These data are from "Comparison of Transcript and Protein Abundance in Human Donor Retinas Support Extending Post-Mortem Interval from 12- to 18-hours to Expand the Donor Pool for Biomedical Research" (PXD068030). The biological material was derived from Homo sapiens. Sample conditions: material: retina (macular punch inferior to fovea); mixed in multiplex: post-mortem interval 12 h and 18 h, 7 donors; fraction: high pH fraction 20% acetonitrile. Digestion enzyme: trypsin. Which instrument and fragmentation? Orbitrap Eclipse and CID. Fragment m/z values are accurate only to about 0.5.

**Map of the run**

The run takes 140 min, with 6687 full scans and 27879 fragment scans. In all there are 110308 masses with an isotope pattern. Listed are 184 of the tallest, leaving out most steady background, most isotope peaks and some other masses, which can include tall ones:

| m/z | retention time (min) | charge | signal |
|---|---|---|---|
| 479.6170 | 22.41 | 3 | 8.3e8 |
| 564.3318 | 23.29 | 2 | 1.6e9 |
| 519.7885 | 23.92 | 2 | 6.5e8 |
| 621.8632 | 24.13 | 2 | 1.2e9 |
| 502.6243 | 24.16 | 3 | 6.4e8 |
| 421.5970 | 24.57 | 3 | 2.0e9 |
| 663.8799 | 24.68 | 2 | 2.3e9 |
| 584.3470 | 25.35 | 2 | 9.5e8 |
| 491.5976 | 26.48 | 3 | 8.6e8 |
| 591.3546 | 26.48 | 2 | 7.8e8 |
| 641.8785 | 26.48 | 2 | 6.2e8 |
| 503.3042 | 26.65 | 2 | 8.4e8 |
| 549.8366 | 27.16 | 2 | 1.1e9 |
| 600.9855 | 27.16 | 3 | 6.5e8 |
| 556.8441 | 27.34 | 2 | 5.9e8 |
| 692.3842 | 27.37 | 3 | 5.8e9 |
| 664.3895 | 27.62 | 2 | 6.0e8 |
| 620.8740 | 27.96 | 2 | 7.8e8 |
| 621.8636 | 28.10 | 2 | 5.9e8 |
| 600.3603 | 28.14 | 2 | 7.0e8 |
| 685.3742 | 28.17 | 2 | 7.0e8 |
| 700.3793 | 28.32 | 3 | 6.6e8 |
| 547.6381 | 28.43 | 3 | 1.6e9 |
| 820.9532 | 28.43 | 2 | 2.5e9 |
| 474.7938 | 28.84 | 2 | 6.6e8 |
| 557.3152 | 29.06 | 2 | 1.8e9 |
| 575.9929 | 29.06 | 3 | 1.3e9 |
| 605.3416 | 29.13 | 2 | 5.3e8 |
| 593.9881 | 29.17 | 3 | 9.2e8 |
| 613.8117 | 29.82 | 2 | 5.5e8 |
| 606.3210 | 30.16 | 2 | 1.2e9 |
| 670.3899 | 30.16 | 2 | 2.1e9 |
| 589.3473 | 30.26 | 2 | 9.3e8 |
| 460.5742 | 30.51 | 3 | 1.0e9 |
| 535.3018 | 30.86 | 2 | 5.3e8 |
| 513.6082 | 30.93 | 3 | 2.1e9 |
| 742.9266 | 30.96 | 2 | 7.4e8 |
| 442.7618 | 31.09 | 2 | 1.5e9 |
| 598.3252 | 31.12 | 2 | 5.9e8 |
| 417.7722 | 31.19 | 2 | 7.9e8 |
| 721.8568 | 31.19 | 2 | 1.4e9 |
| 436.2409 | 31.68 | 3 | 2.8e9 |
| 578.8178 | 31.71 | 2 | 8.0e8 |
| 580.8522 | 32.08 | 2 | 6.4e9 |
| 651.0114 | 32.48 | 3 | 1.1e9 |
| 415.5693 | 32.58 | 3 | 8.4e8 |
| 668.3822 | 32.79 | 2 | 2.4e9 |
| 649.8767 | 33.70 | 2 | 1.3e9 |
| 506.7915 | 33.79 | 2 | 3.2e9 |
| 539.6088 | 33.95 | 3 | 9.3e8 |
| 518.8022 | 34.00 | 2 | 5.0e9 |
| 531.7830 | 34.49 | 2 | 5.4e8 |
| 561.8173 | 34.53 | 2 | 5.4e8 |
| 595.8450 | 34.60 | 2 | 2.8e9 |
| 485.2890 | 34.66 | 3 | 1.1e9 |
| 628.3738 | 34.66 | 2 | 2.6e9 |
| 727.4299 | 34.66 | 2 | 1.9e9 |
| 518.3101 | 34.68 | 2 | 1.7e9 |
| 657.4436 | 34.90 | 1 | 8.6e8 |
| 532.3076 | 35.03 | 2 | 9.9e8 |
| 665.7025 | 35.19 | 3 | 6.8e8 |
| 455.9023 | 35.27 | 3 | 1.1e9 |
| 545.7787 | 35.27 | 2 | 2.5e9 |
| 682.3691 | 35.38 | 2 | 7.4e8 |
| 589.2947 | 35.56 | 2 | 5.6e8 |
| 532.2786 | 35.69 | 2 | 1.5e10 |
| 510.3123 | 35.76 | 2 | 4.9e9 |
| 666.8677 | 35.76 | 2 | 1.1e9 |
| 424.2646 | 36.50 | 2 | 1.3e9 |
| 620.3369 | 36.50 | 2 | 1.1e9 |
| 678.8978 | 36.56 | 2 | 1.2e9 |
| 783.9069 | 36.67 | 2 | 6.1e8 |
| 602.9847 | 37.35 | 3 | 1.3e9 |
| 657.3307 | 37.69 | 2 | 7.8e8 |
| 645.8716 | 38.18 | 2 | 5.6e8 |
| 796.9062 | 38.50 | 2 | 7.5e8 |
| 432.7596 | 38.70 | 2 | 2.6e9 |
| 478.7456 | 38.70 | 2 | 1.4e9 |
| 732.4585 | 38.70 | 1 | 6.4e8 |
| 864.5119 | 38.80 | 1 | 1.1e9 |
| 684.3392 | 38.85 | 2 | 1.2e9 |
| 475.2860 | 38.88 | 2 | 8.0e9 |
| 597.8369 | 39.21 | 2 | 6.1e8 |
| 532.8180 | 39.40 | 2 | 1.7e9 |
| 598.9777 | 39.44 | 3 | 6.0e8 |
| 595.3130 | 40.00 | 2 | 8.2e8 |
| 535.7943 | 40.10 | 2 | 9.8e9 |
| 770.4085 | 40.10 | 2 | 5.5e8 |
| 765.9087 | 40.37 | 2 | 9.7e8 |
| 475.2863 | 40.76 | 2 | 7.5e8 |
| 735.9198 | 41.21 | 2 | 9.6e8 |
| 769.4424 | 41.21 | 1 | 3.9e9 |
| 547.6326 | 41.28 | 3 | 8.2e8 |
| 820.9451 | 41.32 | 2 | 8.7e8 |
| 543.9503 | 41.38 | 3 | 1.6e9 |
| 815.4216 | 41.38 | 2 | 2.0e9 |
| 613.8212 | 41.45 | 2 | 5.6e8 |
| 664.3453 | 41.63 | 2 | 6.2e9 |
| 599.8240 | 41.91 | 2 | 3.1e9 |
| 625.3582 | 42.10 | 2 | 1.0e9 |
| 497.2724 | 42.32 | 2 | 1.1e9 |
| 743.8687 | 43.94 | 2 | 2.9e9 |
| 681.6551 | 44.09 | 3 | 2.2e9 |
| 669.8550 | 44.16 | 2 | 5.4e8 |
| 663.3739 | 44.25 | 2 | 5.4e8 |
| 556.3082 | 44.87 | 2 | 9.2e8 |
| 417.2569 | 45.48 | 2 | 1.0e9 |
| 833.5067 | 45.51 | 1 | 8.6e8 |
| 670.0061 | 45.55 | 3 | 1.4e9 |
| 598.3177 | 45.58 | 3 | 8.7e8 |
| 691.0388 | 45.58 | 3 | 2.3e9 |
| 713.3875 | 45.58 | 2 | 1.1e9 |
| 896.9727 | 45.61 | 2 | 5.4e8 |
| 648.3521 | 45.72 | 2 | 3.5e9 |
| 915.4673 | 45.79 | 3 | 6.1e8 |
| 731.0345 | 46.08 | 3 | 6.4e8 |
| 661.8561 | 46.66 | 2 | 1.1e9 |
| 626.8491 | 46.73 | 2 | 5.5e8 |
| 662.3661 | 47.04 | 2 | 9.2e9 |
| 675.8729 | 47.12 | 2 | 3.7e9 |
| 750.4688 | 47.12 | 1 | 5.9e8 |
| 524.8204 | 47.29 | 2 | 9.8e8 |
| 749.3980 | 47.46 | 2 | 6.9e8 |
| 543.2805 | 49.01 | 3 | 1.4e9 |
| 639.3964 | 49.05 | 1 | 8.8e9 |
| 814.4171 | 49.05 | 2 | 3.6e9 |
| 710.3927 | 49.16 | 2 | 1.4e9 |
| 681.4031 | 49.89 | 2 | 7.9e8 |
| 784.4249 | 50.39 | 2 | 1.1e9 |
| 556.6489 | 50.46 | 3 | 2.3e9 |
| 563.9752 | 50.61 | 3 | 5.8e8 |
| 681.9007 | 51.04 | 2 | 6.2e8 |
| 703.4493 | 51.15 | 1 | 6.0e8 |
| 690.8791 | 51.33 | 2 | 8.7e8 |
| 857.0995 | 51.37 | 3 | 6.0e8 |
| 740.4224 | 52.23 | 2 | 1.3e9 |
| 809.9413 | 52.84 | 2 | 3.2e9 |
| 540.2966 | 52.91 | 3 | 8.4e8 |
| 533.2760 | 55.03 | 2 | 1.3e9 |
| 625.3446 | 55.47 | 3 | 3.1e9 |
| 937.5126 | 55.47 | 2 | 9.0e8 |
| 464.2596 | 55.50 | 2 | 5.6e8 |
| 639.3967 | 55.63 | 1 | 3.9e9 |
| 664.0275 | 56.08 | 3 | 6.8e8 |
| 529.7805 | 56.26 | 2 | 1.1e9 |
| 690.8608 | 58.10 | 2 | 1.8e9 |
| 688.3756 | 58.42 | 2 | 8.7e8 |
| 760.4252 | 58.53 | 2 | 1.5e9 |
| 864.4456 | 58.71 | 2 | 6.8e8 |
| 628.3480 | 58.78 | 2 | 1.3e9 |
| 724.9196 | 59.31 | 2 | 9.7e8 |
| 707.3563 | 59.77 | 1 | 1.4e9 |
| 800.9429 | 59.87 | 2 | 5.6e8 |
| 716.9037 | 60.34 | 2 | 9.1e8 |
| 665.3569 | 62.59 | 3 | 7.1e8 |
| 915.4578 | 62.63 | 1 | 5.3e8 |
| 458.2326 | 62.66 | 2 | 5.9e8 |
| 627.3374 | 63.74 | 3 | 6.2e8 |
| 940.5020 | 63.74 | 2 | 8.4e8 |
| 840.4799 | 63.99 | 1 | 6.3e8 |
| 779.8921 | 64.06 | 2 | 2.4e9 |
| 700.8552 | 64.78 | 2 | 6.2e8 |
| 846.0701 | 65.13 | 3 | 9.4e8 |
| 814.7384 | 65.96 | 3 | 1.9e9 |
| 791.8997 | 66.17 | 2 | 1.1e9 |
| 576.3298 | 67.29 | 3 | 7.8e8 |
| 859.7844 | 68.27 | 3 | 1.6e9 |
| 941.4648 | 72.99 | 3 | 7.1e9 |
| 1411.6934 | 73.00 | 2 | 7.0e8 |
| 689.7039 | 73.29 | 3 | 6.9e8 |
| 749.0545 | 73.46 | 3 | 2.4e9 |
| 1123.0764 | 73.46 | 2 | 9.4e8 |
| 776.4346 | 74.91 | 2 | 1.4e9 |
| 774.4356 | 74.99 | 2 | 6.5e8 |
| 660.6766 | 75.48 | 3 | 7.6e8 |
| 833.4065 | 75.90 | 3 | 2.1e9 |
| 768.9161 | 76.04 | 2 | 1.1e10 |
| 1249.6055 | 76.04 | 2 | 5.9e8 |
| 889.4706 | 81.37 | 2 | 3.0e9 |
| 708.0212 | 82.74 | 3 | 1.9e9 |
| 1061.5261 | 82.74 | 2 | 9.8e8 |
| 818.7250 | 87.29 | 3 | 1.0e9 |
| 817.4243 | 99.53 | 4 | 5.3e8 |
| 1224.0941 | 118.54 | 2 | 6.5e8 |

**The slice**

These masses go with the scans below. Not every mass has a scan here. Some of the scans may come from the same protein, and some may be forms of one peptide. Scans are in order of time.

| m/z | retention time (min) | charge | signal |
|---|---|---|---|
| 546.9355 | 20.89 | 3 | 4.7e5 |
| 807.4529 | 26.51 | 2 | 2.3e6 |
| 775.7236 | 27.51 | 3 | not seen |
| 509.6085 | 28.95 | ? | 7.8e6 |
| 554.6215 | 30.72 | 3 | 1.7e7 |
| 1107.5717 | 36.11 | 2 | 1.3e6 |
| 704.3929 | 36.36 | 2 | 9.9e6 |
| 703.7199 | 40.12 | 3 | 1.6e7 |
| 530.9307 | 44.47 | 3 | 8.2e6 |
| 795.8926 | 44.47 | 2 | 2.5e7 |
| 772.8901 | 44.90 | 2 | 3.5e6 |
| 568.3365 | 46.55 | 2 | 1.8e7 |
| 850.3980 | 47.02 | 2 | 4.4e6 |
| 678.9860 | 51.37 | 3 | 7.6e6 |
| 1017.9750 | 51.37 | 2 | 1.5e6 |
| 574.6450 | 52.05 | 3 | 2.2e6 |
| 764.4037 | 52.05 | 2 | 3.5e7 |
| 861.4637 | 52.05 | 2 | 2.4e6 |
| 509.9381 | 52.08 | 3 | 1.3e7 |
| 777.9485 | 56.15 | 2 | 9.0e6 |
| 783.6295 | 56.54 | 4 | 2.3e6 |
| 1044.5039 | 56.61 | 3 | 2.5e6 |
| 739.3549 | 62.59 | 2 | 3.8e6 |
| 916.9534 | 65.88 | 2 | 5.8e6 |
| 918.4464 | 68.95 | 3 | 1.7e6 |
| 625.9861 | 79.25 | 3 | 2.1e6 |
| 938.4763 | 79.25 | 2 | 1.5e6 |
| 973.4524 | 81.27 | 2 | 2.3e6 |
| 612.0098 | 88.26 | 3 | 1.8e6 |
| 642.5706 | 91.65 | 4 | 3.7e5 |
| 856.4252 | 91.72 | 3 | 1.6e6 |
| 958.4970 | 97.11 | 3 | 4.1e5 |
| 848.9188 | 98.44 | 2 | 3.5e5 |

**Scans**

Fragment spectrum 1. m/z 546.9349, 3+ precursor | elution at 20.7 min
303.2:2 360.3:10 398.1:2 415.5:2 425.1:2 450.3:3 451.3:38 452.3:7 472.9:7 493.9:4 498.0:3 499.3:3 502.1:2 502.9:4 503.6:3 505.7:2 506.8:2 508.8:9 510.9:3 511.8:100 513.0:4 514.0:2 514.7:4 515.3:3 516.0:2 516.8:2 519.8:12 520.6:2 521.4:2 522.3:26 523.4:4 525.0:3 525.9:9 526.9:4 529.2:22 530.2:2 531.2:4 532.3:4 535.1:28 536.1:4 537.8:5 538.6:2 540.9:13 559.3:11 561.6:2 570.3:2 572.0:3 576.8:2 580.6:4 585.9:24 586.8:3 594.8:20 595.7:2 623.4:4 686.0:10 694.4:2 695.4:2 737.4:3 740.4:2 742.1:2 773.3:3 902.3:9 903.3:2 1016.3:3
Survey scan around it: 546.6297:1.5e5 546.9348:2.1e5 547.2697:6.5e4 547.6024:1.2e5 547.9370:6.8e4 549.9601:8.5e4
Peptide: IHM[Oxidation]GSC[Carbamidomethyl]AENTAK[TMTpro], probability 0.98
Protein: Acetyl-CoA acetyltransferase, mitochondrial (ACAT1, P24752)
Ions assigned: 451.3 [y1+]; 522.3 [y2+]; 623.4 [y3+]; 737.4 [y4+]; 398.1 [b3+]; 773.3 [b7+]; 902.3 [b8+]; 1016.3 [b9+]; 508.8 [b9++]; 559.3 [b10++]; 594.8 [b11++]; 686.0 [y10-H2O++]; 585.9 [b11-H2O++]; 452.3 [y1+ isotope]; 523.4 [y2+ isotope]; 903.3 [b8+ isotope]

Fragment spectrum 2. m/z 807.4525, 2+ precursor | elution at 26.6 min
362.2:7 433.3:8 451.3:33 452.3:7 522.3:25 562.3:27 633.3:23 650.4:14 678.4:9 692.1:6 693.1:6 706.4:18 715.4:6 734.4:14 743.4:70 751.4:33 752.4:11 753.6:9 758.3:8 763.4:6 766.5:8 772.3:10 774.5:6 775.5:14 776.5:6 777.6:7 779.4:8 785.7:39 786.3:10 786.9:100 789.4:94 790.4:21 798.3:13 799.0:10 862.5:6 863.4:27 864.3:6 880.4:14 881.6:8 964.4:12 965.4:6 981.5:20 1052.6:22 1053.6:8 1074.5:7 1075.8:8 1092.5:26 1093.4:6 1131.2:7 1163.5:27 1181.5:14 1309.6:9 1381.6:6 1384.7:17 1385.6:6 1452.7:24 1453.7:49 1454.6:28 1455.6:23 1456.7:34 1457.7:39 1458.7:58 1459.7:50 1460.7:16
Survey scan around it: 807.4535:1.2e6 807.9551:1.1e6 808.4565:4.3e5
Peptide: [TMTpro]-GAEATETQAK[TMTpro], probability 0.99
Protein: Transforming growth factor-beta receptor-associated protein 1 (TGFBRAP1, Q8WUH2)
Ions assigned: 451.3 [y1+]; 522.3 [y2+]; 650.4 [y3+]; 751.4 [y4+]; 880.4 [y5+]; 981.5 [y6+]; 1052.6 [y7+]; 1181.5 [y8+]; 362.2 [b1+]; 562.3 [b3+]; 633.3 [b4+]; 734.4 [b5+]; 863.4 [b6+]; 964.4 [b7+]; 1092.5 [b8+]; 1163.5 [b9+]; 862.5 [y5-H2O+]; 1074.5 [b8-H2O+]; 706.4 [a5+]; 798.3 [parent-H2O++]; 452.3 [y1+ isotope]; 752.4 [y4+ isotope]; 864.3 [b6+ isotope]; 881.6 [y5+ isotope]; 965.4 [b7+ isotope]; 1053.6 [y7+ isotope]; 1093.4 [b8+ isotope]

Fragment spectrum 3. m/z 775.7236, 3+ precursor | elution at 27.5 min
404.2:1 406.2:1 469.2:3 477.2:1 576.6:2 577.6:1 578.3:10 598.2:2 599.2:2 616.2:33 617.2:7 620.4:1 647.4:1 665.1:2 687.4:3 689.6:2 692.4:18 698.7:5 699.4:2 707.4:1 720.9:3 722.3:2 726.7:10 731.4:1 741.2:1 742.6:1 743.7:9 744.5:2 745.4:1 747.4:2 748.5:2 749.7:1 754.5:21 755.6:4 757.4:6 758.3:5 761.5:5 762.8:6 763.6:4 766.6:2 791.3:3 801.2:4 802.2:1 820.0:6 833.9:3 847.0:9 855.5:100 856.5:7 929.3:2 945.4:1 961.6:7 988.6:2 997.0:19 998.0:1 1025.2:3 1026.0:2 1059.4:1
Peptide: [TMTpro]-K[TMTpro]GDDQSR[Deamidated]QGGAPDAGQE, probability 0.70 / [TMTpro]-K[TMTpro]GDDQ[Deamidated]SRQGGAPDAGQE, probability 0.10 / [TMTpro]-K[TMTpro]GDDQSRQ[Deamidated]GGAPDAGQE, probability 0.05
Protein: T-complex protein 1 subunit gamma (CCT3, P49368)
Ions assigned for the first candidate: 616.2 [y6+]; 687.4 [y7+]; 801.2 [y9+]; 820.0 [b10++]; 855.5 [b11++]; 961.6 [b13++]; 997.0 [b14++]; 726.7 [b16+++]; 598.2 [y6-H2O+]; 578.3 [y12-H2O++]; 617.2 [y6+ isotope]; 802.2 [y9+ isotope]

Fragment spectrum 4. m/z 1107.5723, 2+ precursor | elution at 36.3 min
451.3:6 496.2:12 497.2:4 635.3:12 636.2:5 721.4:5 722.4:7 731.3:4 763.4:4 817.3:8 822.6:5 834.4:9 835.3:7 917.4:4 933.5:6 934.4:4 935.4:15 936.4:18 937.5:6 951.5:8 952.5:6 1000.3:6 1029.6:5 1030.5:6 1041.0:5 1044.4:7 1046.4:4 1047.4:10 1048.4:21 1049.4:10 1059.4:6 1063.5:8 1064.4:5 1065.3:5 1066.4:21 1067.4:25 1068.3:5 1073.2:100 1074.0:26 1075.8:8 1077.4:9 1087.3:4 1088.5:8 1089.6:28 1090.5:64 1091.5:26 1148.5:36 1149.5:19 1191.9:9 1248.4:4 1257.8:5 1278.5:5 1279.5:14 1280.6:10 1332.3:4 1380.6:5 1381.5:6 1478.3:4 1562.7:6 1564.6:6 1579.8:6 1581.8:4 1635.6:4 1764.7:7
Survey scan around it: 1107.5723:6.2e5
Peptide: [TMTpro]-NTDQATMPDNTAAQK[TMTpro], probability 0.99
Protein: Myosin-14 (MYH14, Q7Z406)
Ions assigned: 451.3 [y1+]; 721.4 [y4+]; 936.4 [y6+]; 1148.5 [y8+]; 1279.5 [y9+]; 1380.6 [y10+]; 1579.8 [y12+]; 635.3 [b3+]; 763.4 [b4+]; 834.4 [b5+]; 935.4 [b6+]; 1066.4 [b7+]; 1278.5 [b9+]; 1564.6 [b12+]; 1635.6 [b13+]; 1562.7 [y12-NH3+]; 817.3 [b5-NH3+]; 917.4 [b6-H2O+]; 1048.4 [b7-H2O+]; 636.2 [b3+ isotope]; 937.5 [y6+ isotope]; 1149.5 [y8+ isotope]; 1280.6 [y9+ isotope]

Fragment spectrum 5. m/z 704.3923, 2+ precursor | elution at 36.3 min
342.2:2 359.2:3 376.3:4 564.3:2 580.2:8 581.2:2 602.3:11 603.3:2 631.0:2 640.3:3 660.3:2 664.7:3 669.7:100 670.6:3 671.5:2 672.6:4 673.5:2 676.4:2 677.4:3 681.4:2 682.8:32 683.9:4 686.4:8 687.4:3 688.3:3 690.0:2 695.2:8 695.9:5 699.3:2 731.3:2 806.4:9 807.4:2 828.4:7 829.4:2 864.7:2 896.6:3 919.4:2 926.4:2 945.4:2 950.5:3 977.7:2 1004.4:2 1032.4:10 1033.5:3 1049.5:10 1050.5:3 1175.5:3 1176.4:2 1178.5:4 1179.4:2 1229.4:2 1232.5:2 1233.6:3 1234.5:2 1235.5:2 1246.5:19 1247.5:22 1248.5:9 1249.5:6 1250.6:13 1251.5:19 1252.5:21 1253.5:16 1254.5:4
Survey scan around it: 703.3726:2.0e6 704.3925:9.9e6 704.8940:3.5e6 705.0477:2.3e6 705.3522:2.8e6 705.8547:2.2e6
Peptide: [TMTpro]-ASTLESGVPSR, probability 0.90
Ions assigned: 359.2 [y3+]; 602.3 [y6+]; 945.4 [y9+]; 1032.4 [y10+]; 376.3 [b1+]; 564.3 [b3+]; 677.4 [b4+]; 806.4 [b5+]; 950.5 [b7+]; 1049.5 [b8+]; 1233.6 [b10+]; 342.2 [y3-NH3+]; 603.3 [y6+ isotope]; 807.4 [b5+ isotope]; 1033.5 [y10+ isotope]; 1050.5 [b8+ isotope]; 1234.5 [b10+ isotope]

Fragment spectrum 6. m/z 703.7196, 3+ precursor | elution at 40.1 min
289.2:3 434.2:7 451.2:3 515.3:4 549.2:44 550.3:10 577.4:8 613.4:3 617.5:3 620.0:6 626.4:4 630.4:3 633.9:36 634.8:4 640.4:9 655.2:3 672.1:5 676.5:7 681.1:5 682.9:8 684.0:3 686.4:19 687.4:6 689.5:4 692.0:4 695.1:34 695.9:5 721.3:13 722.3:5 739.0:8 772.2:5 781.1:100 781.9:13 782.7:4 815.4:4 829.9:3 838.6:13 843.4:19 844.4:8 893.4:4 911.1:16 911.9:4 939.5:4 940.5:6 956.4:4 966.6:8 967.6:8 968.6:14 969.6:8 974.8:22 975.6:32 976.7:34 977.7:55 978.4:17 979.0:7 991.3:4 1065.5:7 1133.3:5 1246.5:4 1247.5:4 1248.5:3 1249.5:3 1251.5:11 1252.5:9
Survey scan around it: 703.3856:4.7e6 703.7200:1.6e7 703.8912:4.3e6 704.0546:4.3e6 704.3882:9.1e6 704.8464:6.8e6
Peptide: [TMTpro]-EN[Deamidated]GDK[TMTpro]IPITNENR, probability 0.99
Protein: Ubiquitin-protein ligase E3A (UBE3A, Q05086)
Ions assigned: 289.2 [y2+]; 843.4 [y7+]; 956.4 [y8+]; 695.1 [y9++]; 781.1 [y11++]; 838.6 [y12++]; 434.2 [b1+]; 549.2 [b2+]; 721.3 [b4+]; 577.4 [b5++]; 633.9 [b6++]; 739.0 [b8++]; 911.1 [b11++]; 686.4 [y9-NH3++ or y9-H2O++]; 550.3 [b2+ isotope]; 722.3 [b4+ isotope]; 844.4 [y7+ isotope]

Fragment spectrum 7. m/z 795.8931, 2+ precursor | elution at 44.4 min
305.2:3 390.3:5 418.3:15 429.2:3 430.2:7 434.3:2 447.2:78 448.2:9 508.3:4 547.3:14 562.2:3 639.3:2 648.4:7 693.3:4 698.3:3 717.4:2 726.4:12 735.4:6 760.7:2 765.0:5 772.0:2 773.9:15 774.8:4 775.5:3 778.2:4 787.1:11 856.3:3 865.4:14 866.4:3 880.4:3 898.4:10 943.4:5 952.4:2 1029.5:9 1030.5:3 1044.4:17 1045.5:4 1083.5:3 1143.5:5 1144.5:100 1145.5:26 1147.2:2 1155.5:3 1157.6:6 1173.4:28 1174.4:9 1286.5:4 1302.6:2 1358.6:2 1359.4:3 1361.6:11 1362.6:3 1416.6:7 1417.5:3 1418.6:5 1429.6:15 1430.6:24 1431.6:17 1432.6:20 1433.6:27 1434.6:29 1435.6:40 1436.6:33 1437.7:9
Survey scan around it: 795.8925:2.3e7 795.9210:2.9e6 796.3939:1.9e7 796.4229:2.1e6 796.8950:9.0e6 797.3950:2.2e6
Peptide: [TMTpro]-IETSYMDGTNR, probability 0.99
Protein: Nidogen-1 (NID1, P14543)
Ions assigned: 447.2 [y4+]; 562.2 [y5+]; 693.3 [y6+]; 856.3 [y7+]; 943.4 [y8+]; 1044.4 [y9+]; 1173.4 [y10+]; 418.3 [b1+]; 547.3 [b2+]; 648.4 [b3+]; 735.4 [b4+]; 898.4 [b5+]; 1029.5 [b6+]; 1144.5 [b7+]; 1302.6 [b9+]; 1416.6 [b10+]; 429.2 [y4-H2O+]; 430.2 [y4-NH3+]; 1155.5 [y10-H2O+]; 717.4 [b4-H2O+]; 880.4 [b5-H2O+]; 787.1 [parent-H2O++]; 448.2 [y4+ isotope]; 1030.5 [b6+ isotope]; 1045.5 [y9+ isotope]; 1145.5 [b7+ isotope]; 1174.4 [y10+ isotope]; 1417.5 [b10+ isotope]

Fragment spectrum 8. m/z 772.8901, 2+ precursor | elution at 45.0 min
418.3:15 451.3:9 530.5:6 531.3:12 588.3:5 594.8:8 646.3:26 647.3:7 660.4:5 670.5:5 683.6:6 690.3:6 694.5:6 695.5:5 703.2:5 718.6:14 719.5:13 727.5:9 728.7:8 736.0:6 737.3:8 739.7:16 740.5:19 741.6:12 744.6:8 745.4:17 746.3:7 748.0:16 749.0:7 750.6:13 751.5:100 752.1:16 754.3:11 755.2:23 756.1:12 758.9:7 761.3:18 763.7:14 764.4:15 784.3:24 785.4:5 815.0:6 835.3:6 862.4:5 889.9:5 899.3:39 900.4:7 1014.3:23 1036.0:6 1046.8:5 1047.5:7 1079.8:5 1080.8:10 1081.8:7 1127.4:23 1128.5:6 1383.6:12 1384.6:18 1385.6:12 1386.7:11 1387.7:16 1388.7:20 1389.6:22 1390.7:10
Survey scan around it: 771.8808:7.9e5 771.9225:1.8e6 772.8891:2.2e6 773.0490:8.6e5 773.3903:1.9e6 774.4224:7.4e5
Peptide: [TMTpro]-IIN[Deamidated]DNATYC[Carbamidomethyl]R, probability 0.99
Protein: Nucleolar protein 56 (NOP56, O00567)
Ions assigned: 784.3 [y6+]; 899.3 [y7+]; 1014.3 [y8+]; 1127.4 [y9+]; 418.3 [b1+]; 531.3 [b2+]; 646.3 [b3+]; 761.3 [b4+]; 1047.5 [b7+]; 763.7 [parent-H2O++]; 647.3 [b3+ isotope]; 785.4 [y6+ isotope]; 900.4 [y7+ isotope]; 1128.5 [y9+ isotope]

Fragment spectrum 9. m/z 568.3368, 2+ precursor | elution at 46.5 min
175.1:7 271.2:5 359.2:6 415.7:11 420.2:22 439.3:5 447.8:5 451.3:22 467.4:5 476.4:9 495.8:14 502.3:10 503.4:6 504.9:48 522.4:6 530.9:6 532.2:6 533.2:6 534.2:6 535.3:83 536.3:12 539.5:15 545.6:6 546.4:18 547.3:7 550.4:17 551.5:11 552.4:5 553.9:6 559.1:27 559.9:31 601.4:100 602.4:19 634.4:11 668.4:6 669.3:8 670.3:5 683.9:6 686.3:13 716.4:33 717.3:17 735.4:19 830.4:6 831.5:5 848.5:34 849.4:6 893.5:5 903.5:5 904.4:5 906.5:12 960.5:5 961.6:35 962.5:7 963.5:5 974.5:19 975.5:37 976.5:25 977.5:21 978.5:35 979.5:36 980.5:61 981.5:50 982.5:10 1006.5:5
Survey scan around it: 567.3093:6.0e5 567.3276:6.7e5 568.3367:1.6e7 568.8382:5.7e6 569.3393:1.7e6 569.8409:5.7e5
Peptide: [TMTpro]-DDVTLLR, probability 0.99
Protein: Early endosome antigen 1 (EEA1, Q15075)
Ions assigned: 175.1 [y1+]; 502.3 [y4+]; 601.4 [y5+]; 716.4 [y6+]; 420.2 [b1+]; 535.3 [b2+]; 634.4 [b3+]; 735.4 [b4+]; 848.5 [b5+]; 961.6 [b6+]; 271.2 [y2-NH3+]; 830.4 [b5-H2O+]; 536.3 [b2+ isotope]; 602.4 [y5+ isotope]; 849.4 [b5+ isotope]; 962.5 [b6+ isotope]

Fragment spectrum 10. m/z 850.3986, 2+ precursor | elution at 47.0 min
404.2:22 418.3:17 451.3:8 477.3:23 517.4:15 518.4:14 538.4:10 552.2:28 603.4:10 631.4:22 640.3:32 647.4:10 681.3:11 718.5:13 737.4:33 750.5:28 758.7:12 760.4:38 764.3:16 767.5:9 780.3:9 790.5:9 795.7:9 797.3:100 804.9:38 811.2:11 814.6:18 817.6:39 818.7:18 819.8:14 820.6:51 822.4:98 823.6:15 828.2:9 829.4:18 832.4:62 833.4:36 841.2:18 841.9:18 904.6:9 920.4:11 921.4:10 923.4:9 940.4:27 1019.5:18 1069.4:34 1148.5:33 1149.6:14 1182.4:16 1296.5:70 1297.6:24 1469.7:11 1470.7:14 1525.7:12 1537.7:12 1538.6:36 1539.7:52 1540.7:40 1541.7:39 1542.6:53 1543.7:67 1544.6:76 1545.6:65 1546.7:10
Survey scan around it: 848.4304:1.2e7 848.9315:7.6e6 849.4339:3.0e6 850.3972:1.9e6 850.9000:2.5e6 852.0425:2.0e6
Peptide: [TMTpro]-VNIEC[Carbamidomethyl]VEC[Carbamidomethyl]C[Carbamidomethyl]GR, probability 0.99
Protein: Transforming growth factor-beta receptor-associated protein 1 (TGFBRAP1, Q8WUH2)
Ions assigned: 552.2 [y4+]; 681.3 [y5+]; 780.3 [y6+]; 940.4 [y7+]; 1069.4 [y8+]; 1182.4 [y9+]; 1296.5 [y10+]; 404.2 [b1+]; 631.4 [b3+]; 760.4 [b4+]; 920.4 [b5+]; 1019.5 [b6+]; 1148.5 [b7+]; 1525.7 [b10+]; 603.4 [a3+]; 841.2 [parent-H2O++]; 1149.6 [b7+ isotope]; 1297.6 [y10+ isotope]

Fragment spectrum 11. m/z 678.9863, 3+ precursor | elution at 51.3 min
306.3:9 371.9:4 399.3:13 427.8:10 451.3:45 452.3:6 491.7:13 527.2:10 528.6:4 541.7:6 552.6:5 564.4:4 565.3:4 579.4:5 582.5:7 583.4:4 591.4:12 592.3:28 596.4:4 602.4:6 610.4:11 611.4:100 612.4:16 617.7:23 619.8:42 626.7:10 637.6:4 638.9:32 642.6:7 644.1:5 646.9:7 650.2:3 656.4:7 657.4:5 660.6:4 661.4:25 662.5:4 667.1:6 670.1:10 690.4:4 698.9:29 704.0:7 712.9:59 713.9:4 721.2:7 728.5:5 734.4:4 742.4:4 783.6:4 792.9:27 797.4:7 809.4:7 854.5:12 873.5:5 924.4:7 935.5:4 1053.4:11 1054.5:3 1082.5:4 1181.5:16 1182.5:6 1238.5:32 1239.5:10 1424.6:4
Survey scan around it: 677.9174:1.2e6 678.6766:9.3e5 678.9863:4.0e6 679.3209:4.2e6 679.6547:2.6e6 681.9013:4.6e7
Peptide: [TMTpro]-MEDEDEQGWC[Carbamidomethyl]K[TMTpro], probability 0.99
Protein: Protein kinase C and casein kinase substrate in neurons protein 2 (PACSIN2, Q9UNF0)
Ions assigned: 451.3 [y1+]; 611.4 [y2+]; 306.3 [y2++]; 797.4 [y3+]; 399.3 [y3++]; 854.5 [y4+]; 427.8 [y4++]; 491.7 [y5++]; 809.4 [b4+]; 924.4 [b5+]; 1053.4 [b6+]; 527.2 [b6++]; 1181.5 [b7+]; 591.4 [b7++]; 1238.5 [b8+]; 619.8 [b8++]; 1424.6 [b9+]; 712.9 [b9++]; 792.9 [b10++]; 452.3 [y1+ isotope]; 612.4 [y2+ isotope]; 1054.5 [b6+ isotope]; 1182.5 [b7+ isotope]; 1239.5 [b8+ isotope]

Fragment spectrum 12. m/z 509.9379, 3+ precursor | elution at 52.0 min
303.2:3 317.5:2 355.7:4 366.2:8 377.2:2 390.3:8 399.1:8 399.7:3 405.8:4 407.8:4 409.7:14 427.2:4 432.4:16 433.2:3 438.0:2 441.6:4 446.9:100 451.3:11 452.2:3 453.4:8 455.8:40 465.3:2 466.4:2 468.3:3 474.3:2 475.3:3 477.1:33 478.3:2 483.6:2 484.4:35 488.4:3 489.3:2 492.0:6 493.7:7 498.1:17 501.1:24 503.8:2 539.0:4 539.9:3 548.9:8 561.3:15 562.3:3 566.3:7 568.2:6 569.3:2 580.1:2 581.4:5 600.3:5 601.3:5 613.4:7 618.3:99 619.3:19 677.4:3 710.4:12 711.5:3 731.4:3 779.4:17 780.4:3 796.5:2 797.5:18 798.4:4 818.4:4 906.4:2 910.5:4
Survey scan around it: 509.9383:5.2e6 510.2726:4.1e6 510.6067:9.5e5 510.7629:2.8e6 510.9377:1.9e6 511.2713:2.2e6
Peptide: [TMTpro]-YLESLGEEQR, probability 0.99
Protein: Nucleobindin-1 (NUCB1, Q02818)
Ions assigned: 303.2 [y2+]; 432.4 [y3+]; 561.3 [y4+]; 618.3 [y5+]; 731.4 [y6+]; 366.2 [y6++]; 818.4 [y7+]; 409.7 [y7++]; 468.3 [b1+]; 581.4 [b2+]; 710.4 [b3+]; 797.5 [b4+]; 910.5 [b5+]; 455.8 [b5++]; 484.4 [b6++]; 613.4 [b8++]; 779.4 [b4-H2O+]; 446.9 [b5-H2O++]; 562.3 [y4+ isotope]; 619.3 [y5+ isotope]; 711.5 [b3+ isotope]; 780.4 [b4-H2O+ isotope]; 798.4 [b4+ isotope]

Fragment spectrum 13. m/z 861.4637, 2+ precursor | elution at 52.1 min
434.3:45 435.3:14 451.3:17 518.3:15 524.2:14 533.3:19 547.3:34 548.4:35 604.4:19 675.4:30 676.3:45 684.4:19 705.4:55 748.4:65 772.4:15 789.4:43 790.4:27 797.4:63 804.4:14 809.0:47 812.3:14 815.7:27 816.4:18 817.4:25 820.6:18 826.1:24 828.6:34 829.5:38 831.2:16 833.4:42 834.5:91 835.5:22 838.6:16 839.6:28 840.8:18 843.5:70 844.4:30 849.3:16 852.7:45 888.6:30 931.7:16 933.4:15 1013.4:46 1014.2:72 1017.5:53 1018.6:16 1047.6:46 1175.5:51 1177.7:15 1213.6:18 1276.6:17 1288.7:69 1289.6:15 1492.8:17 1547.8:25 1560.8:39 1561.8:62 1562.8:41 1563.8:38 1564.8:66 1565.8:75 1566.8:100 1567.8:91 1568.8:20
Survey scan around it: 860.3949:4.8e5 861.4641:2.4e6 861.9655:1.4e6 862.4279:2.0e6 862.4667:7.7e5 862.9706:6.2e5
Peptide: [TMTpro]-ELQNVEC[Carbamidomethyl]VTAVR, probability 0.99
Protein: Probable E3 ubiquitin-protein ligase HECTD4 (HECTD4, Q9Y4D8)
Ions assigned: 705.4 [y6+]; 834.5 [y7+]; 933.4 [y8+]; 1047.6 [y9+]; 524.2 [y9++]; 1175.5 [y10+]; 1288.7 [y11+]; 434.3 [b1+]; 547.3 [b2+]; 675.4 [b3+]; 789.4 [b4+]; 888.6 [b5+]; 1017.5 [b6+]; 1177.7 [b7+]; 1276.6 [b8+]; 1547.8 [b11+]; 816.4 [y7-H2O+]; 817.4 [y7-NH3+]; 772.4 [b4-NH3+]; 852.7 [parent-H2O++]; 435.3 [b1+ isotope]; 790.4 [b4+ isotope]; 835.5 [y7+ isotope]; 1018.6 [b6+ isotope]; 1289.6 [y11+ isotope]

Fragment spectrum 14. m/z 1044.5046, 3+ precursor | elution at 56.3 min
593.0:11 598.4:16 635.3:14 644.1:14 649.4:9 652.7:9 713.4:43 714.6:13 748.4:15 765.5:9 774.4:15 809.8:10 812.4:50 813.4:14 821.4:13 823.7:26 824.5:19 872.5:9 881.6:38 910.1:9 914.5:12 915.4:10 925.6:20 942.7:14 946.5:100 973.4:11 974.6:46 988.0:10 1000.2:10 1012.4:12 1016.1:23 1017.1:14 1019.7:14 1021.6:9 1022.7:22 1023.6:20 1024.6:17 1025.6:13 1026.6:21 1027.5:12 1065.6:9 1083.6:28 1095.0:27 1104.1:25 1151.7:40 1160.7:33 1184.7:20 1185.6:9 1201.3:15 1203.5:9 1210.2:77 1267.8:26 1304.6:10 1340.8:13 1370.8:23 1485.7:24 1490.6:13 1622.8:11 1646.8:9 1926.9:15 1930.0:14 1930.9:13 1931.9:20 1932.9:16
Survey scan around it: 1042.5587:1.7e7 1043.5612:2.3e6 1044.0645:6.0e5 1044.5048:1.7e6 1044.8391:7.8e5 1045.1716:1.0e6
Peptide: [TMTpro]-HTQENC[Carbamidomethyl]ETWGVN[Deamidated]GETGTLVDM[Oxidation]K[TMTpro], probability 0.99
Protein: T-complex protein 1 subunit gamma (CCT3, P49368)
Ions assigned: 598.4 [y2+]; 713.4 [y3+]; 812.4 [y4+]; 925.6 [y5+]; 1026.6 [y6+]; 1083.6 [y7+]; 1184.7 [y8+]; 593.0 [y8++]; 1370.8 [y10+]; 1485.7 [y11+]; 821.4 [y13++]; 1203.5 [b7+]; 1304.6 [b8+]; 652.7 [b8++]; 1490.6 [b9+]; 774.4 [b10++]; 1646.8 [b11+]; 881.6 [b12++]; 910.1 [b13++]; 974.6 [b14++]; 1104.1 [b17++]; 1160.7 [b18++]; 1210.2 [b19++]; 1267.8 [b20++]; 1065.6 [y7-H2O+]; 872.5 [b12-H2O++]; 1016.1 [b15-H2O++]; 1095.0 [b17-H2O++]; 1151.7 [b18-H2O++]; 1201.3 [b19-H2O++]; 914.5 [b5+ or y14++]; 813.4 [y4+ isotope]; 1027.5 [y6+ isotope]; 1185.6 [y8+ isotope]

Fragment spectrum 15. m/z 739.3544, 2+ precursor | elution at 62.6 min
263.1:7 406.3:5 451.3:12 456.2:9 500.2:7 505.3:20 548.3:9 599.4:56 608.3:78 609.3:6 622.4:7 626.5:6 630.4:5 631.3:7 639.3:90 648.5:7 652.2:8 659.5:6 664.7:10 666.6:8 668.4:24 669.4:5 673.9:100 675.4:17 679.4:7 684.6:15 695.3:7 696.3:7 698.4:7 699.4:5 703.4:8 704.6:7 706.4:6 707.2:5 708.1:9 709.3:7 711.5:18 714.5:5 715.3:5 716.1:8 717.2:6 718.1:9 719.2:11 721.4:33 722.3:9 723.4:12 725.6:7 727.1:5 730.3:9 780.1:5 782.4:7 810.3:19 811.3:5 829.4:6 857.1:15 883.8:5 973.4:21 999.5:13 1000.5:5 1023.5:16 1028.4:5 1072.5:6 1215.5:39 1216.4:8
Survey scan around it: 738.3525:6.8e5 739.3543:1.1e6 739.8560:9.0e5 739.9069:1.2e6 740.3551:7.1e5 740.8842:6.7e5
Peptide: [TMTpro]-TVYGGGC[Carbamidomethyl]SEML, probability 0.99
Protein: T-complex protein 1 subunit beta (CCT2, P78371)
Ions assigned: 263.1 [y2+]; 639.3 [y5+]; 696.3 [y6+]; 810.3 [y8+]; 973.4 [y9+]; 1072.5 [y10+]; 406.3 [b1+]; 505.3 [b2+]; 668.4 [b3+]; 782.4 [b5+]; 999.5 [b7+]; 1215.5 [b9+]; 730.3 [parent-H2O++]; 669.4 [b3+ isotope]; 811.3 [y8+ isotope]; 1000.5 [b7+ isotope]; 1216.4 [b9+ isotope]

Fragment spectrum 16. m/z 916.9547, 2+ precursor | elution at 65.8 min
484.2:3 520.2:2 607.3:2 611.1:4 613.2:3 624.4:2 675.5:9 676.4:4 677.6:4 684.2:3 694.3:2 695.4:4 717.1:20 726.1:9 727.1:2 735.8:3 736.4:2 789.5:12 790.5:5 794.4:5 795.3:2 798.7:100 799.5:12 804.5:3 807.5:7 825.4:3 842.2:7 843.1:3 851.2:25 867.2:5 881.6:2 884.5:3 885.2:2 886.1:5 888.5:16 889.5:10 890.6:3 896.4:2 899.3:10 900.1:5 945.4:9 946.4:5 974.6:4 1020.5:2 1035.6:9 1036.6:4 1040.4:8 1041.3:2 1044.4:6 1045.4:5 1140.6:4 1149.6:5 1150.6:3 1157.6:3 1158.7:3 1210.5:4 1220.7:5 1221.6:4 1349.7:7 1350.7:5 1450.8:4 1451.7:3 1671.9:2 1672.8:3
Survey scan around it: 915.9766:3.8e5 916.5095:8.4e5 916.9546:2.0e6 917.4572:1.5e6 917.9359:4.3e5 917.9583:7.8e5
Peptide: [TMTpro]-EQNIVFNAETYSN, probability 0.99
Protein: Leucine-rich PPR motif-containing protein, mitochondrial (LRPPRC, P42704)
Ions assigned: 484.2 [y4+]; 613.2 [y5+]; 684.2 [y6+]; 945.4 [y8+]; 1044.4 [y9+]; 1157.6 [y10+]; 789.5 [b4+]; 888.5 [b5+]; 1035.6 [b6+]; 1149.6 [b7+]; 1220.7 [b8+]; 1349.7 [b9+]; 1450.8 [b10+]; 1140.6 [y10-NH3+]; 1672.8 [a12+]; 790.5 [b4+ isotope]; 889.5 [b5+ isotope]; 946.4 [y8+ isotope]; 1036.6 [b6+ isotope]; 1045.4 [y9+ isotope]; 1150.6 [b7+ isotope]; 1221.6 [b8+ isotope]; 1350.7 [b9+ isotope]; 1451.7 [b10+ isotope]

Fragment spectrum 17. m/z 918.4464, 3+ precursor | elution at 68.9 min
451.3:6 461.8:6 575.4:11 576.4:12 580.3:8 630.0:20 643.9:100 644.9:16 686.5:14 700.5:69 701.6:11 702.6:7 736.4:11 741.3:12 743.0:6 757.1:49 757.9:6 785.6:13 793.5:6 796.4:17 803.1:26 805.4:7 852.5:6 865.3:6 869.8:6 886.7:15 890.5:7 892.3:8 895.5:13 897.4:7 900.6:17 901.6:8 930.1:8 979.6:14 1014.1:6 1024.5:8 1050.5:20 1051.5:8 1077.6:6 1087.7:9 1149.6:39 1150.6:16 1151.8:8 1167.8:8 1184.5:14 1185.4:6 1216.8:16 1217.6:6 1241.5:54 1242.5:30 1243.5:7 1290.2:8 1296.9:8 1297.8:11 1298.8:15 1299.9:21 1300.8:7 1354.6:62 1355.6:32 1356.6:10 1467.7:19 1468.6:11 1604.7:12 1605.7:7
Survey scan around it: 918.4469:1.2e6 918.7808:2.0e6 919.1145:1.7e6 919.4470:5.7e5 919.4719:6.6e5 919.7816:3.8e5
Peptide: [TMTpro]-SALC[Carbamidomethyl]GEQVHILGC[Carbamidomethyl]EVSEEEFR, probability 0.99
Protein: Elongator complex protein 5 (ELP5, Q8TE02)
Ions assigned: 451.3 [y3+]; 580.3 [y4+]; 796.4 [y6+]; 895.5 [y7+]; 1024.5 [y8+]; 1184.5 [y9+]; 1241.5 [y10+]; 1354.6 [y11+]; 1467.7 [y12+]; 1604.7 [y13+]; 803.1 [y13++]; 852.5 [y14++]; 576.4 [b3+]; 736.4 [b4+]; 793.5 [b5+]; 1050.5 [b7+]; 1149.6 [b8+]; 575.4 [b8++]; 643.9 [b9++]; 700.5 [b10++]; 757.1 [b11++]; 785.6 [b12++]; 930.1 [b14++]; 979.6 [b15++]; 1087.7 [b17++]; 1216.8 [b19++]; 1290.2 [b20++]; 1014.1 [b16-H2O++]; 1051.5 [b7+ isotope]; 1150.6 [b8+ isotope]; 1185.4 [y9+ isotope]; 1242.5 [y10+ isotope]; 1355.6 [y11+ isotope]; 1468.6 [y12+ isotope]; 1605.7 [y13+ isotope]

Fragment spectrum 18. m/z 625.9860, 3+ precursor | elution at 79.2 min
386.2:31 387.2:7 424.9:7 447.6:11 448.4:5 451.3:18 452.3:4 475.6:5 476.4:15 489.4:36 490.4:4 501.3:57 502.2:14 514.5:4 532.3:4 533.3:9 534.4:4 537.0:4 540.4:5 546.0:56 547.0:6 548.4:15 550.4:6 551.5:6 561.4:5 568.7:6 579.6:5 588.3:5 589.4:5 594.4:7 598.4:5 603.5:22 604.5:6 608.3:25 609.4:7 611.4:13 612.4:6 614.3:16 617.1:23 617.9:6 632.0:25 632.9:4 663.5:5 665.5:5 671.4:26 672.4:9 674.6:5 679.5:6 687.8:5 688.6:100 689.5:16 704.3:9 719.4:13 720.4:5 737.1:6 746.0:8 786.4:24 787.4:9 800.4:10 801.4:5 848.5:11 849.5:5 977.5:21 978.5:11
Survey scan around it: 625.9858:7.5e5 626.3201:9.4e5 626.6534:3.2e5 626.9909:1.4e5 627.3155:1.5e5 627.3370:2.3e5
Peptide: [TMTpro]-EVWEELDGLDPNR, probability 0.99
Protein: Nucleobindin-1 (NUCB1, Q02818)
Ions assigned: 386.2 [y3+]; 501.3 [y4+]; 614.3 [y5+]; 671.4 [y6+]; 786.4 [y7+]; 533.3 [b2+]; 719.4 [b3+]; 848.5 [b4+]; 977.5 [b5+]; 489.4 [b5++]; 546.0 [b6++]; 603.5 [b7++]; 632.0 [b8++]; 688.6 [b9++]; 387.2 [y3+ isotope]; 502.2 [y4+ isotope]; 534.4 [b2+ isotope]; 720.4 [b3+ isotope]; 787.4 [y7+ isotope]; 849.5 [b4+ isotope]; 978.5 [b5+ isotope]

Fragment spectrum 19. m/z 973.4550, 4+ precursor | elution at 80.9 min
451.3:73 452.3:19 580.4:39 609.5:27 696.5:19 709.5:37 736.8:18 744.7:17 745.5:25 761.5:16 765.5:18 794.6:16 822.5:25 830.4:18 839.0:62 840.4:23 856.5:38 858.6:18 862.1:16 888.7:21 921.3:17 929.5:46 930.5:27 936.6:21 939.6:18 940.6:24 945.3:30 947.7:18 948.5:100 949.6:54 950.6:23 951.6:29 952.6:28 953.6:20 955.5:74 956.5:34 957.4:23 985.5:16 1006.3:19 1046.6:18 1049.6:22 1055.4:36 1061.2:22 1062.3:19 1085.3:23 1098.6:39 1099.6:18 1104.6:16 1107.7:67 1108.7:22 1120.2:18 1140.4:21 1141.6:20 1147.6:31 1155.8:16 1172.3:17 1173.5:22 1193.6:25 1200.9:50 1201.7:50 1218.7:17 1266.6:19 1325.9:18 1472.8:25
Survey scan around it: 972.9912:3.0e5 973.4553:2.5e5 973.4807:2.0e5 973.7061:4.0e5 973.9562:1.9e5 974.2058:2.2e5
Peptide: [TMTpro]-ELDQGTPQYMENM[Oxidation]EQVFEQC[Carbamidomethyl]QQFEEK[TMTpro] picked at isotope +1, probability 0.50 / [TMTpro]-ELDQGTPQYM[Oxidation]ENMEQVFEQC[Carbamidomethyl]QQFEEK[TMTpro] picked at isotope +1, probability 0.35 / something unlisted, probability 0.15
Protein: Protein kinase C and casein kinase substrate in neurons protein 2 (PACSIN2, Q9UNF0)
Ions assigned for the first candidate: 451.3 [y1+]; 580.4 [y2+]; 709.5 [y3+]; 856.5 [y4+]; 765.5 [y9++]; 839.0 [y10++]; 1147.6 [y15++]; 948.5 [b6+]; 1173.5 [b8+]; 929.5 [b13++]; 1107.7 [b16++]; 830.4 [b5-NH3+]; 1098.6 [b16-H2O++]; 452.3 [y1+ isotope]; 949.6 [b6+ isotope]

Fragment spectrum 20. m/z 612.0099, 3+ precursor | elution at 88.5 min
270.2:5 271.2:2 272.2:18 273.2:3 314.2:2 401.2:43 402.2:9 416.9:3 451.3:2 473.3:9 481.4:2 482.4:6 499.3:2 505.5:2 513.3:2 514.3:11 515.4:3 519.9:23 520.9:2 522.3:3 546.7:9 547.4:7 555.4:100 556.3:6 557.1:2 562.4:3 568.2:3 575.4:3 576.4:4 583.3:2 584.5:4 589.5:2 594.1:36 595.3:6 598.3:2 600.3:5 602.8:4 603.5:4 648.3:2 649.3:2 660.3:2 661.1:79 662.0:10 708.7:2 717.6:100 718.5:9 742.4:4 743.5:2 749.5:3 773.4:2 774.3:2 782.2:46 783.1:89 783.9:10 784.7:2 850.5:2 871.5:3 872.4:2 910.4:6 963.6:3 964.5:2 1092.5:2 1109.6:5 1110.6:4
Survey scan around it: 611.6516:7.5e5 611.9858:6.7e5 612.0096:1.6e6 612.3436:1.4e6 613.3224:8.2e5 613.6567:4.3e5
Peptide: [TMTpro]-TELTTLEEVLEPR, probability 0.90
Protein: Isoform 3 of Protein tweety homolog 1 (TTYH1, Q9H313-3) (or a close relative)
Ions assigned: 272.2 [y2+]; 401.2 [y3+]; 514.3 [y4+]; 742.4 [y6+]; 871.5 [y7+]; 594.1 [y10++]; 648.3 [b3+]; 749.5 [b4+]; 850.5 [b5+]; 963.6 [b6+]; 482.4 [b6++]; 546.7 [b7++]; 661.1 [b9++]; 717.6 [b10++]; 782.2 [b11++]; 473.3 [b6-H2O++]; 402.2 [y3+ isotope]; 515.4 [y4+ isotope]; 743.5 [y6+ isotope]; 964.5 [b6+ isotope]

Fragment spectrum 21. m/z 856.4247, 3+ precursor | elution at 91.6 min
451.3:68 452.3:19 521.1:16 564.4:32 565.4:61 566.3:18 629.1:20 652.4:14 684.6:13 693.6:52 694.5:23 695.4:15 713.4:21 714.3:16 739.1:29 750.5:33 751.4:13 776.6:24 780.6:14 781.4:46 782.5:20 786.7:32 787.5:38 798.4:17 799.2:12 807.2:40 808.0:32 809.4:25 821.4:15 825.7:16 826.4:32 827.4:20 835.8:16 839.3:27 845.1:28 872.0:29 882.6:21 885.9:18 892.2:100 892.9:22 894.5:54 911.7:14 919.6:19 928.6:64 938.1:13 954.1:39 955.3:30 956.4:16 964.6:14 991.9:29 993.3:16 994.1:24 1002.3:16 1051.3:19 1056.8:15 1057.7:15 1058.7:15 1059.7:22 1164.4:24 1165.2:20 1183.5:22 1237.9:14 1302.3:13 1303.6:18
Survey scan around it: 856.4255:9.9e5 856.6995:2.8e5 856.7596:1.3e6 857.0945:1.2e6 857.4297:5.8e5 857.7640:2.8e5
Peptide: NNNIDAAIENIENM[Oxidation]LTSENK[TMTpro], probability 0.99
Protein: Leucine-rich PPR motif-containing protein, mitochondrial (LRPPRC, P42704)
Ions assigned: 451.3 [y1+]; 565.4 [y2+]; 781.4 [y4+]; 882.6 [y5+]; 629.1 [y8++]; 693.6 [y9++]; 807.2 [y11++]; 1056.8 [y16++]; 826.4 [b8+]; 786.7 [b14++]; 1002.3 [b18++]; 713.4 [b7+ or b13++]; 452.3 [y1+ isotope]; 566.3 [y2+ isotope]; 782.5 [y4+ isotope]; 827.4 [b8+ isotope]

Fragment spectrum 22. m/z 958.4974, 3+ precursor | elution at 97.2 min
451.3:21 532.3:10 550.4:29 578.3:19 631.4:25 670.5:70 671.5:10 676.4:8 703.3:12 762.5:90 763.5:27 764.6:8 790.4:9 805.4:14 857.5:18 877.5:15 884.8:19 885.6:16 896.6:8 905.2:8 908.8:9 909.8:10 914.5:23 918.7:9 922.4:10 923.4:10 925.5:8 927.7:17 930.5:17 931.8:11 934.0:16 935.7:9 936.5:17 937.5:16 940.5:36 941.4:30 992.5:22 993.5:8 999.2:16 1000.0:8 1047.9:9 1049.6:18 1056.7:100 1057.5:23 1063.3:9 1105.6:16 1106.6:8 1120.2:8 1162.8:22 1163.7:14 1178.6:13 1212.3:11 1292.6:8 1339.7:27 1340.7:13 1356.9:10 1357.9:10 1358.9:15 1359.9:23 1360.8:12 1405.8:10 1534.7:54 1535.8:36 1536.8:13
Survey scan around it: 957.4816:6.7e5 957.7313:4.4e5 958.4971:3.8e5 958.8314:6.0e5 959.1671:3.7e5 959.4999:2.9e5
Peptide: [TMTpro]-ELEEMIENLEPHIDDPDVK[TMTpro], probability 0.99
Protein: Serine/threonine-protein phosphatase 4 regulatory subunit 1 (PPP4R1, Q8TF05)
Ions assigned: 451.3 [y1+]; 550.4 [y2+]; 762.5 [y4+]; 877.5 [y5+]; 992.5 [y6+]; 1339.7 [y9+]; 670.5 [y9++]; 676.4 [b3+]; 805.4 [b4+]; 936.5 [b5+]; 1049.6 [b6+]; 1178.6 [b7+]; 1292.6 [b8+]; 1405.8 [b9+]; 703.3 [b9++]; 1534.7 [b10+]; 884.8 [b12++]; 999.2 [b14++]; 1056.7 [b15++]; 1162.8 [b17++]; 1212.3 [b18++]; 763.5 [y4+ isotope]; 993.5 [y6+ isotope]; 1340.7 [y9+ isotope]; 1535.8 [b10+ isotope]

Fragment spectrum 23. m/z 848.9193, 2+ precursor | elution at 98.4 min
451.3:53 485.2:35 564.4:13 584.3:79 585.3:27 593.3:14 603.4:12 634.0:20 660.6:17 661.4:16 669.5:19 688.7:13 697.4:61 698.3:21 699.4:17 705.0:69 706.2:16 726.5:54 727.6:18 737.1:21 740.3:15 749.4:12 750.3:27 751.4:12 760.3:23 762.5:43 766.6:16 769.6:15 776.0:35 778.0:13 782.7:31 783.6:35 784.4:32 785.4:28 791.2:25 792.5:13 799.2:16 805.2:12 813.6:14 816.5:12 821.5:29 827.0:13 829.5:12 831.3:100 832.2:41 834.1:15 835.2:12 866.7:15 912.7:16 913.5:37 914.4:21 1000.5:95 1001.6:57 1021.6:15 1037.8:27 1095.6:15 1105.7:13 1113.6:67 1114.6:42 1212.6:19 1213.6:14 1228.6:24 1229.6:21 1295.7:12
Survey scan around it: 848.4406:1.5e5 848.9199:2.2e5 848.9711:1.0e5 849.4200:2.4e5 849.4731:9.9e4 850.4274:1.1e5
Peptide: [Acetyl]-MDPVVLSYM[Oxidation]DSLLR, probability 0.99
Protein: Sentrin-specific protease 8 (SENP8, Q96LD8)
Ions assigned: 603.4 [y5+]; 750.3 [y6+]; 913.5 [y7+]; 1000.5 [y8+]; 1113.6 [y9+]; 1212.6 [y10+]; 705.0 [y12++]; 762.5 [y13++]; 485.2 [b4+]; 584.3 [b5+]; 697.4 [b6+]; 1095.6 [y9-H2O+]; 585.3 [b5+ isotope]; 698.3 [b6+ isotope]; 751.4 [y6+ isotope]; 914.4 [y7+ isotope]; 1001.6 [y8+ isotope]; 1114.6 [y9+ isotope]; 1213.6 [y10+ isotope]

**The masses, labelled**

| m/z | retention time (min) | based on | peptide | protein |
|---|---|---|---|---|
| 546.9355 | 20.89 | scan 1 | IHM[Oxidation]GSC[Carbamidomethyl]AENTAK[TMTpro] | ACAT1 |
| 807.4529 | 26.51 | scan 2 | [TMTpro]-GAEATETQAK[TMTpro] | TGFBRAP1 |
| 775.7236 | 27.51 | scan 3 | [TMTpro]-K[TMTpro]GDDQSR[Deamidated]QGGAPDAGQE (site uncertain) | CCT3 |
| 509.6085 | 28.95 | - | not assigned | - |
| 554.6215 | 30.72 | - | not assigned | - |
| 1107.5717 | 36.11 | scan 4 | [TMTpro]-NTDQATMPDNTAAQK[TMTpro] | MYH14 |
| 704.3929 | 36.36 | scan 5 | [TMTpro]-ASTLESGVPSR | - |
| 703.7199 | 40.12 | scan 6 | [TMTpro]-EN[Deamidated]GDK[TMTpro]IPITNENR | UBE3A |
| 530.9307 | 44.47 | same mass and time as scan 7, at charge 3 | [TMTpro]-IETSYMDGTNR | NID1 |
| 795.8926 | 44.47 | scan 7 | [TMTpro]-IETSYMDGTNR | NID1 |
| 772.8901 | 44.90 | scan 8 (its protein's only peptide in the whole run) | [TMTpro]-IIN[Deamidated]DNATYC[Carbamidomethyl]R | NOP56 (rests on one peptide) |
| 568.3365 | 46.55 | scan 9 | [TMTpro]-DDVTLLR | EEA1 |
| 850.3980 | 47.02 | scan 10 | [TMTpro]-VNIEC[Carbamidomethyl]VEC[Carbamidomethyl]C[Carbamidomethyl]GR | TGFBRAP1 |
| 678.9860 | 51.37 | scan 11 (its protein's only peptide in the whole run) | [TMTpro]-MEDEDEQGWC[Carbamidomethyl]K[TMTpro] | PACSIN2 (rests on one peptide) |
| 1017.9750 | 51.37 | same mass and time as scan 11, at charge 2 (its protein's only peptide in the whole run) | [TMTpro]-MEDEDEQGWC[Carbamidomethyl]K[TMTpro] | PACSIN2 (rests on one peptide) |
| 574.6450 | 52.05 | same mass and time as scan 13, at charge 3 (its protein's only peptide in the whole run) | [TMTpro]-ELQNVEC[Carbamidomethyl]VTAVR | HECTD4 (rests on one peptide) |
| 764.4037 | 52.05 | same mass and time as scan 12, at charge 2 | [TMTpro]-YLESLGEEQR | NUCB1 |
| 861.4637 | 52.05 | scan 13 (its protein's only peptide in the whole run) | [TMTpro]-ELQNVEC[Carbamidomethyl]VTAVR | HECTD4 (rests on one peptide) |
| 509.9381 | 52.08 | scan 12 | [TMTpro]-YLESLGEEQR | NUCB1 |
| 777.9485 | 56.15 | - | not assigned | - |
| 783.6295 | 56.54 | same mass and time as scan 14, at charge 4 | [TMTpro]-HTQENC[Carbamidomethyl]ETWGVN[Deamidated]GETGTLVDM[Oxidation]K[TMTpro] | CCT3 |
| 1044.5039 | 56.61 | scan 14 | [TMTpro]-HTQENC[Carbamidomethyl]ETWGVN[Deamidated]GETGTLVDM[Oxidation]K[TMTpro] | CCT3 |
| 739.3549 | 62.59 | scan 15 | [TMTpro]-TVYGGGC[Carbamidomethyl]SEML | CCT2 |
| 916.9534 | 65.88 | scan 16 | [TMTpro]-EQNIVFNAETYSN | LRPPRC |
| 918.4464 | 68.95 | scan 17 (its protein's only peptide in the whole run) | [TMTpro]-SALC[Carbamidomethyl]GEQVHILGC[Carbamidomethyl]EVSEEEFR | ELP5 (rests on one peptide) |
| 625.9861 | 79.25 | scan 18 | [TMTpro]-EVWEELDGLDPNR | NUCB1 |
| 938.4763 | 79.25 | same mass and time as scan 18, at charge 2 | [TMTpro]-EVWEELDGLDPNR | NUCB1 |
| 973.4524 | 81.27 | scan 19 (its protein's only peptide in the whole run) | [TMTpro]-ELDQGTPQYMENM[Oxidation]EQVFEQC[Carbamidomethyl]QQFEEK[TMTpro] picked at isotope +1 (site uncertain) | PACSIN2 (rests on one peptide) |
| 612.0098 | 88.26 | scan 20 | [TMTpro]-TELTTLEEVLEPR | TTYH1 (or a close relative) |
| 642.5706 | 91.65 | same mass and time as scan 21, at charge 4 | NNNIDAAIENIENM[Oxidation]LTSENK[TMTpro] | LRPPRC |
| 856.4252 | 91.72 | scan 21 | NNNIDAAIENIENM[Oxidation]LTSENK[TMTpro] | LRPPRC |
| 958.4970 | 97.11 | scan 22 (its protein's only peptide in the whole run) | [TMTpro]-ELEEMIENLEPHIDDPDVK[TMTpro] | PPP4R1 (rests on one peptide) |
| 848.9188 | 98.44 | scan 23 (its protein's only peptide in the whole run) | [Acetyl]-MDPVVLSYM[Oxidation]DSLLR | SENP8 (rests on one peptide) |

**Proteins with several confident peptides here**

- Scans 2 and 10: 2 peptides of Transforming growth factor-beta receptor-associated protein 1 (TGFBRAP1, Q8WUH2). These scans cover residues 25-35 and 631-640 of its 860 residues.
- Scans 3 and 14: 2 peptides of T-complex protein 1 subunit gamma (CCT3, P49368). These scans cover residues 470-491 and 529-545 of its 545 residues.
- Scans 11 and 19: 2 peptides of Protein kinase C and casein kinase substrate in neurons protein 2 (PACSIN2, Q9UNF0). These scans cover residues 214-239 and 456-466 of its 486 residues.
- Scans 12 and 18: 2 peptides of Nucleobindin-1 (NUCB1, Q02818). These scans cover residues 190-199 and 230-242 of its 461 residues.
- Scans 16 and 21: 2 peptides of Leucine-rich PPR motif-containing protein, mitochondrial (LRPPRC, P42704). These scans cover residues 1060-1072 and 1190-1209 of its 1394 residues.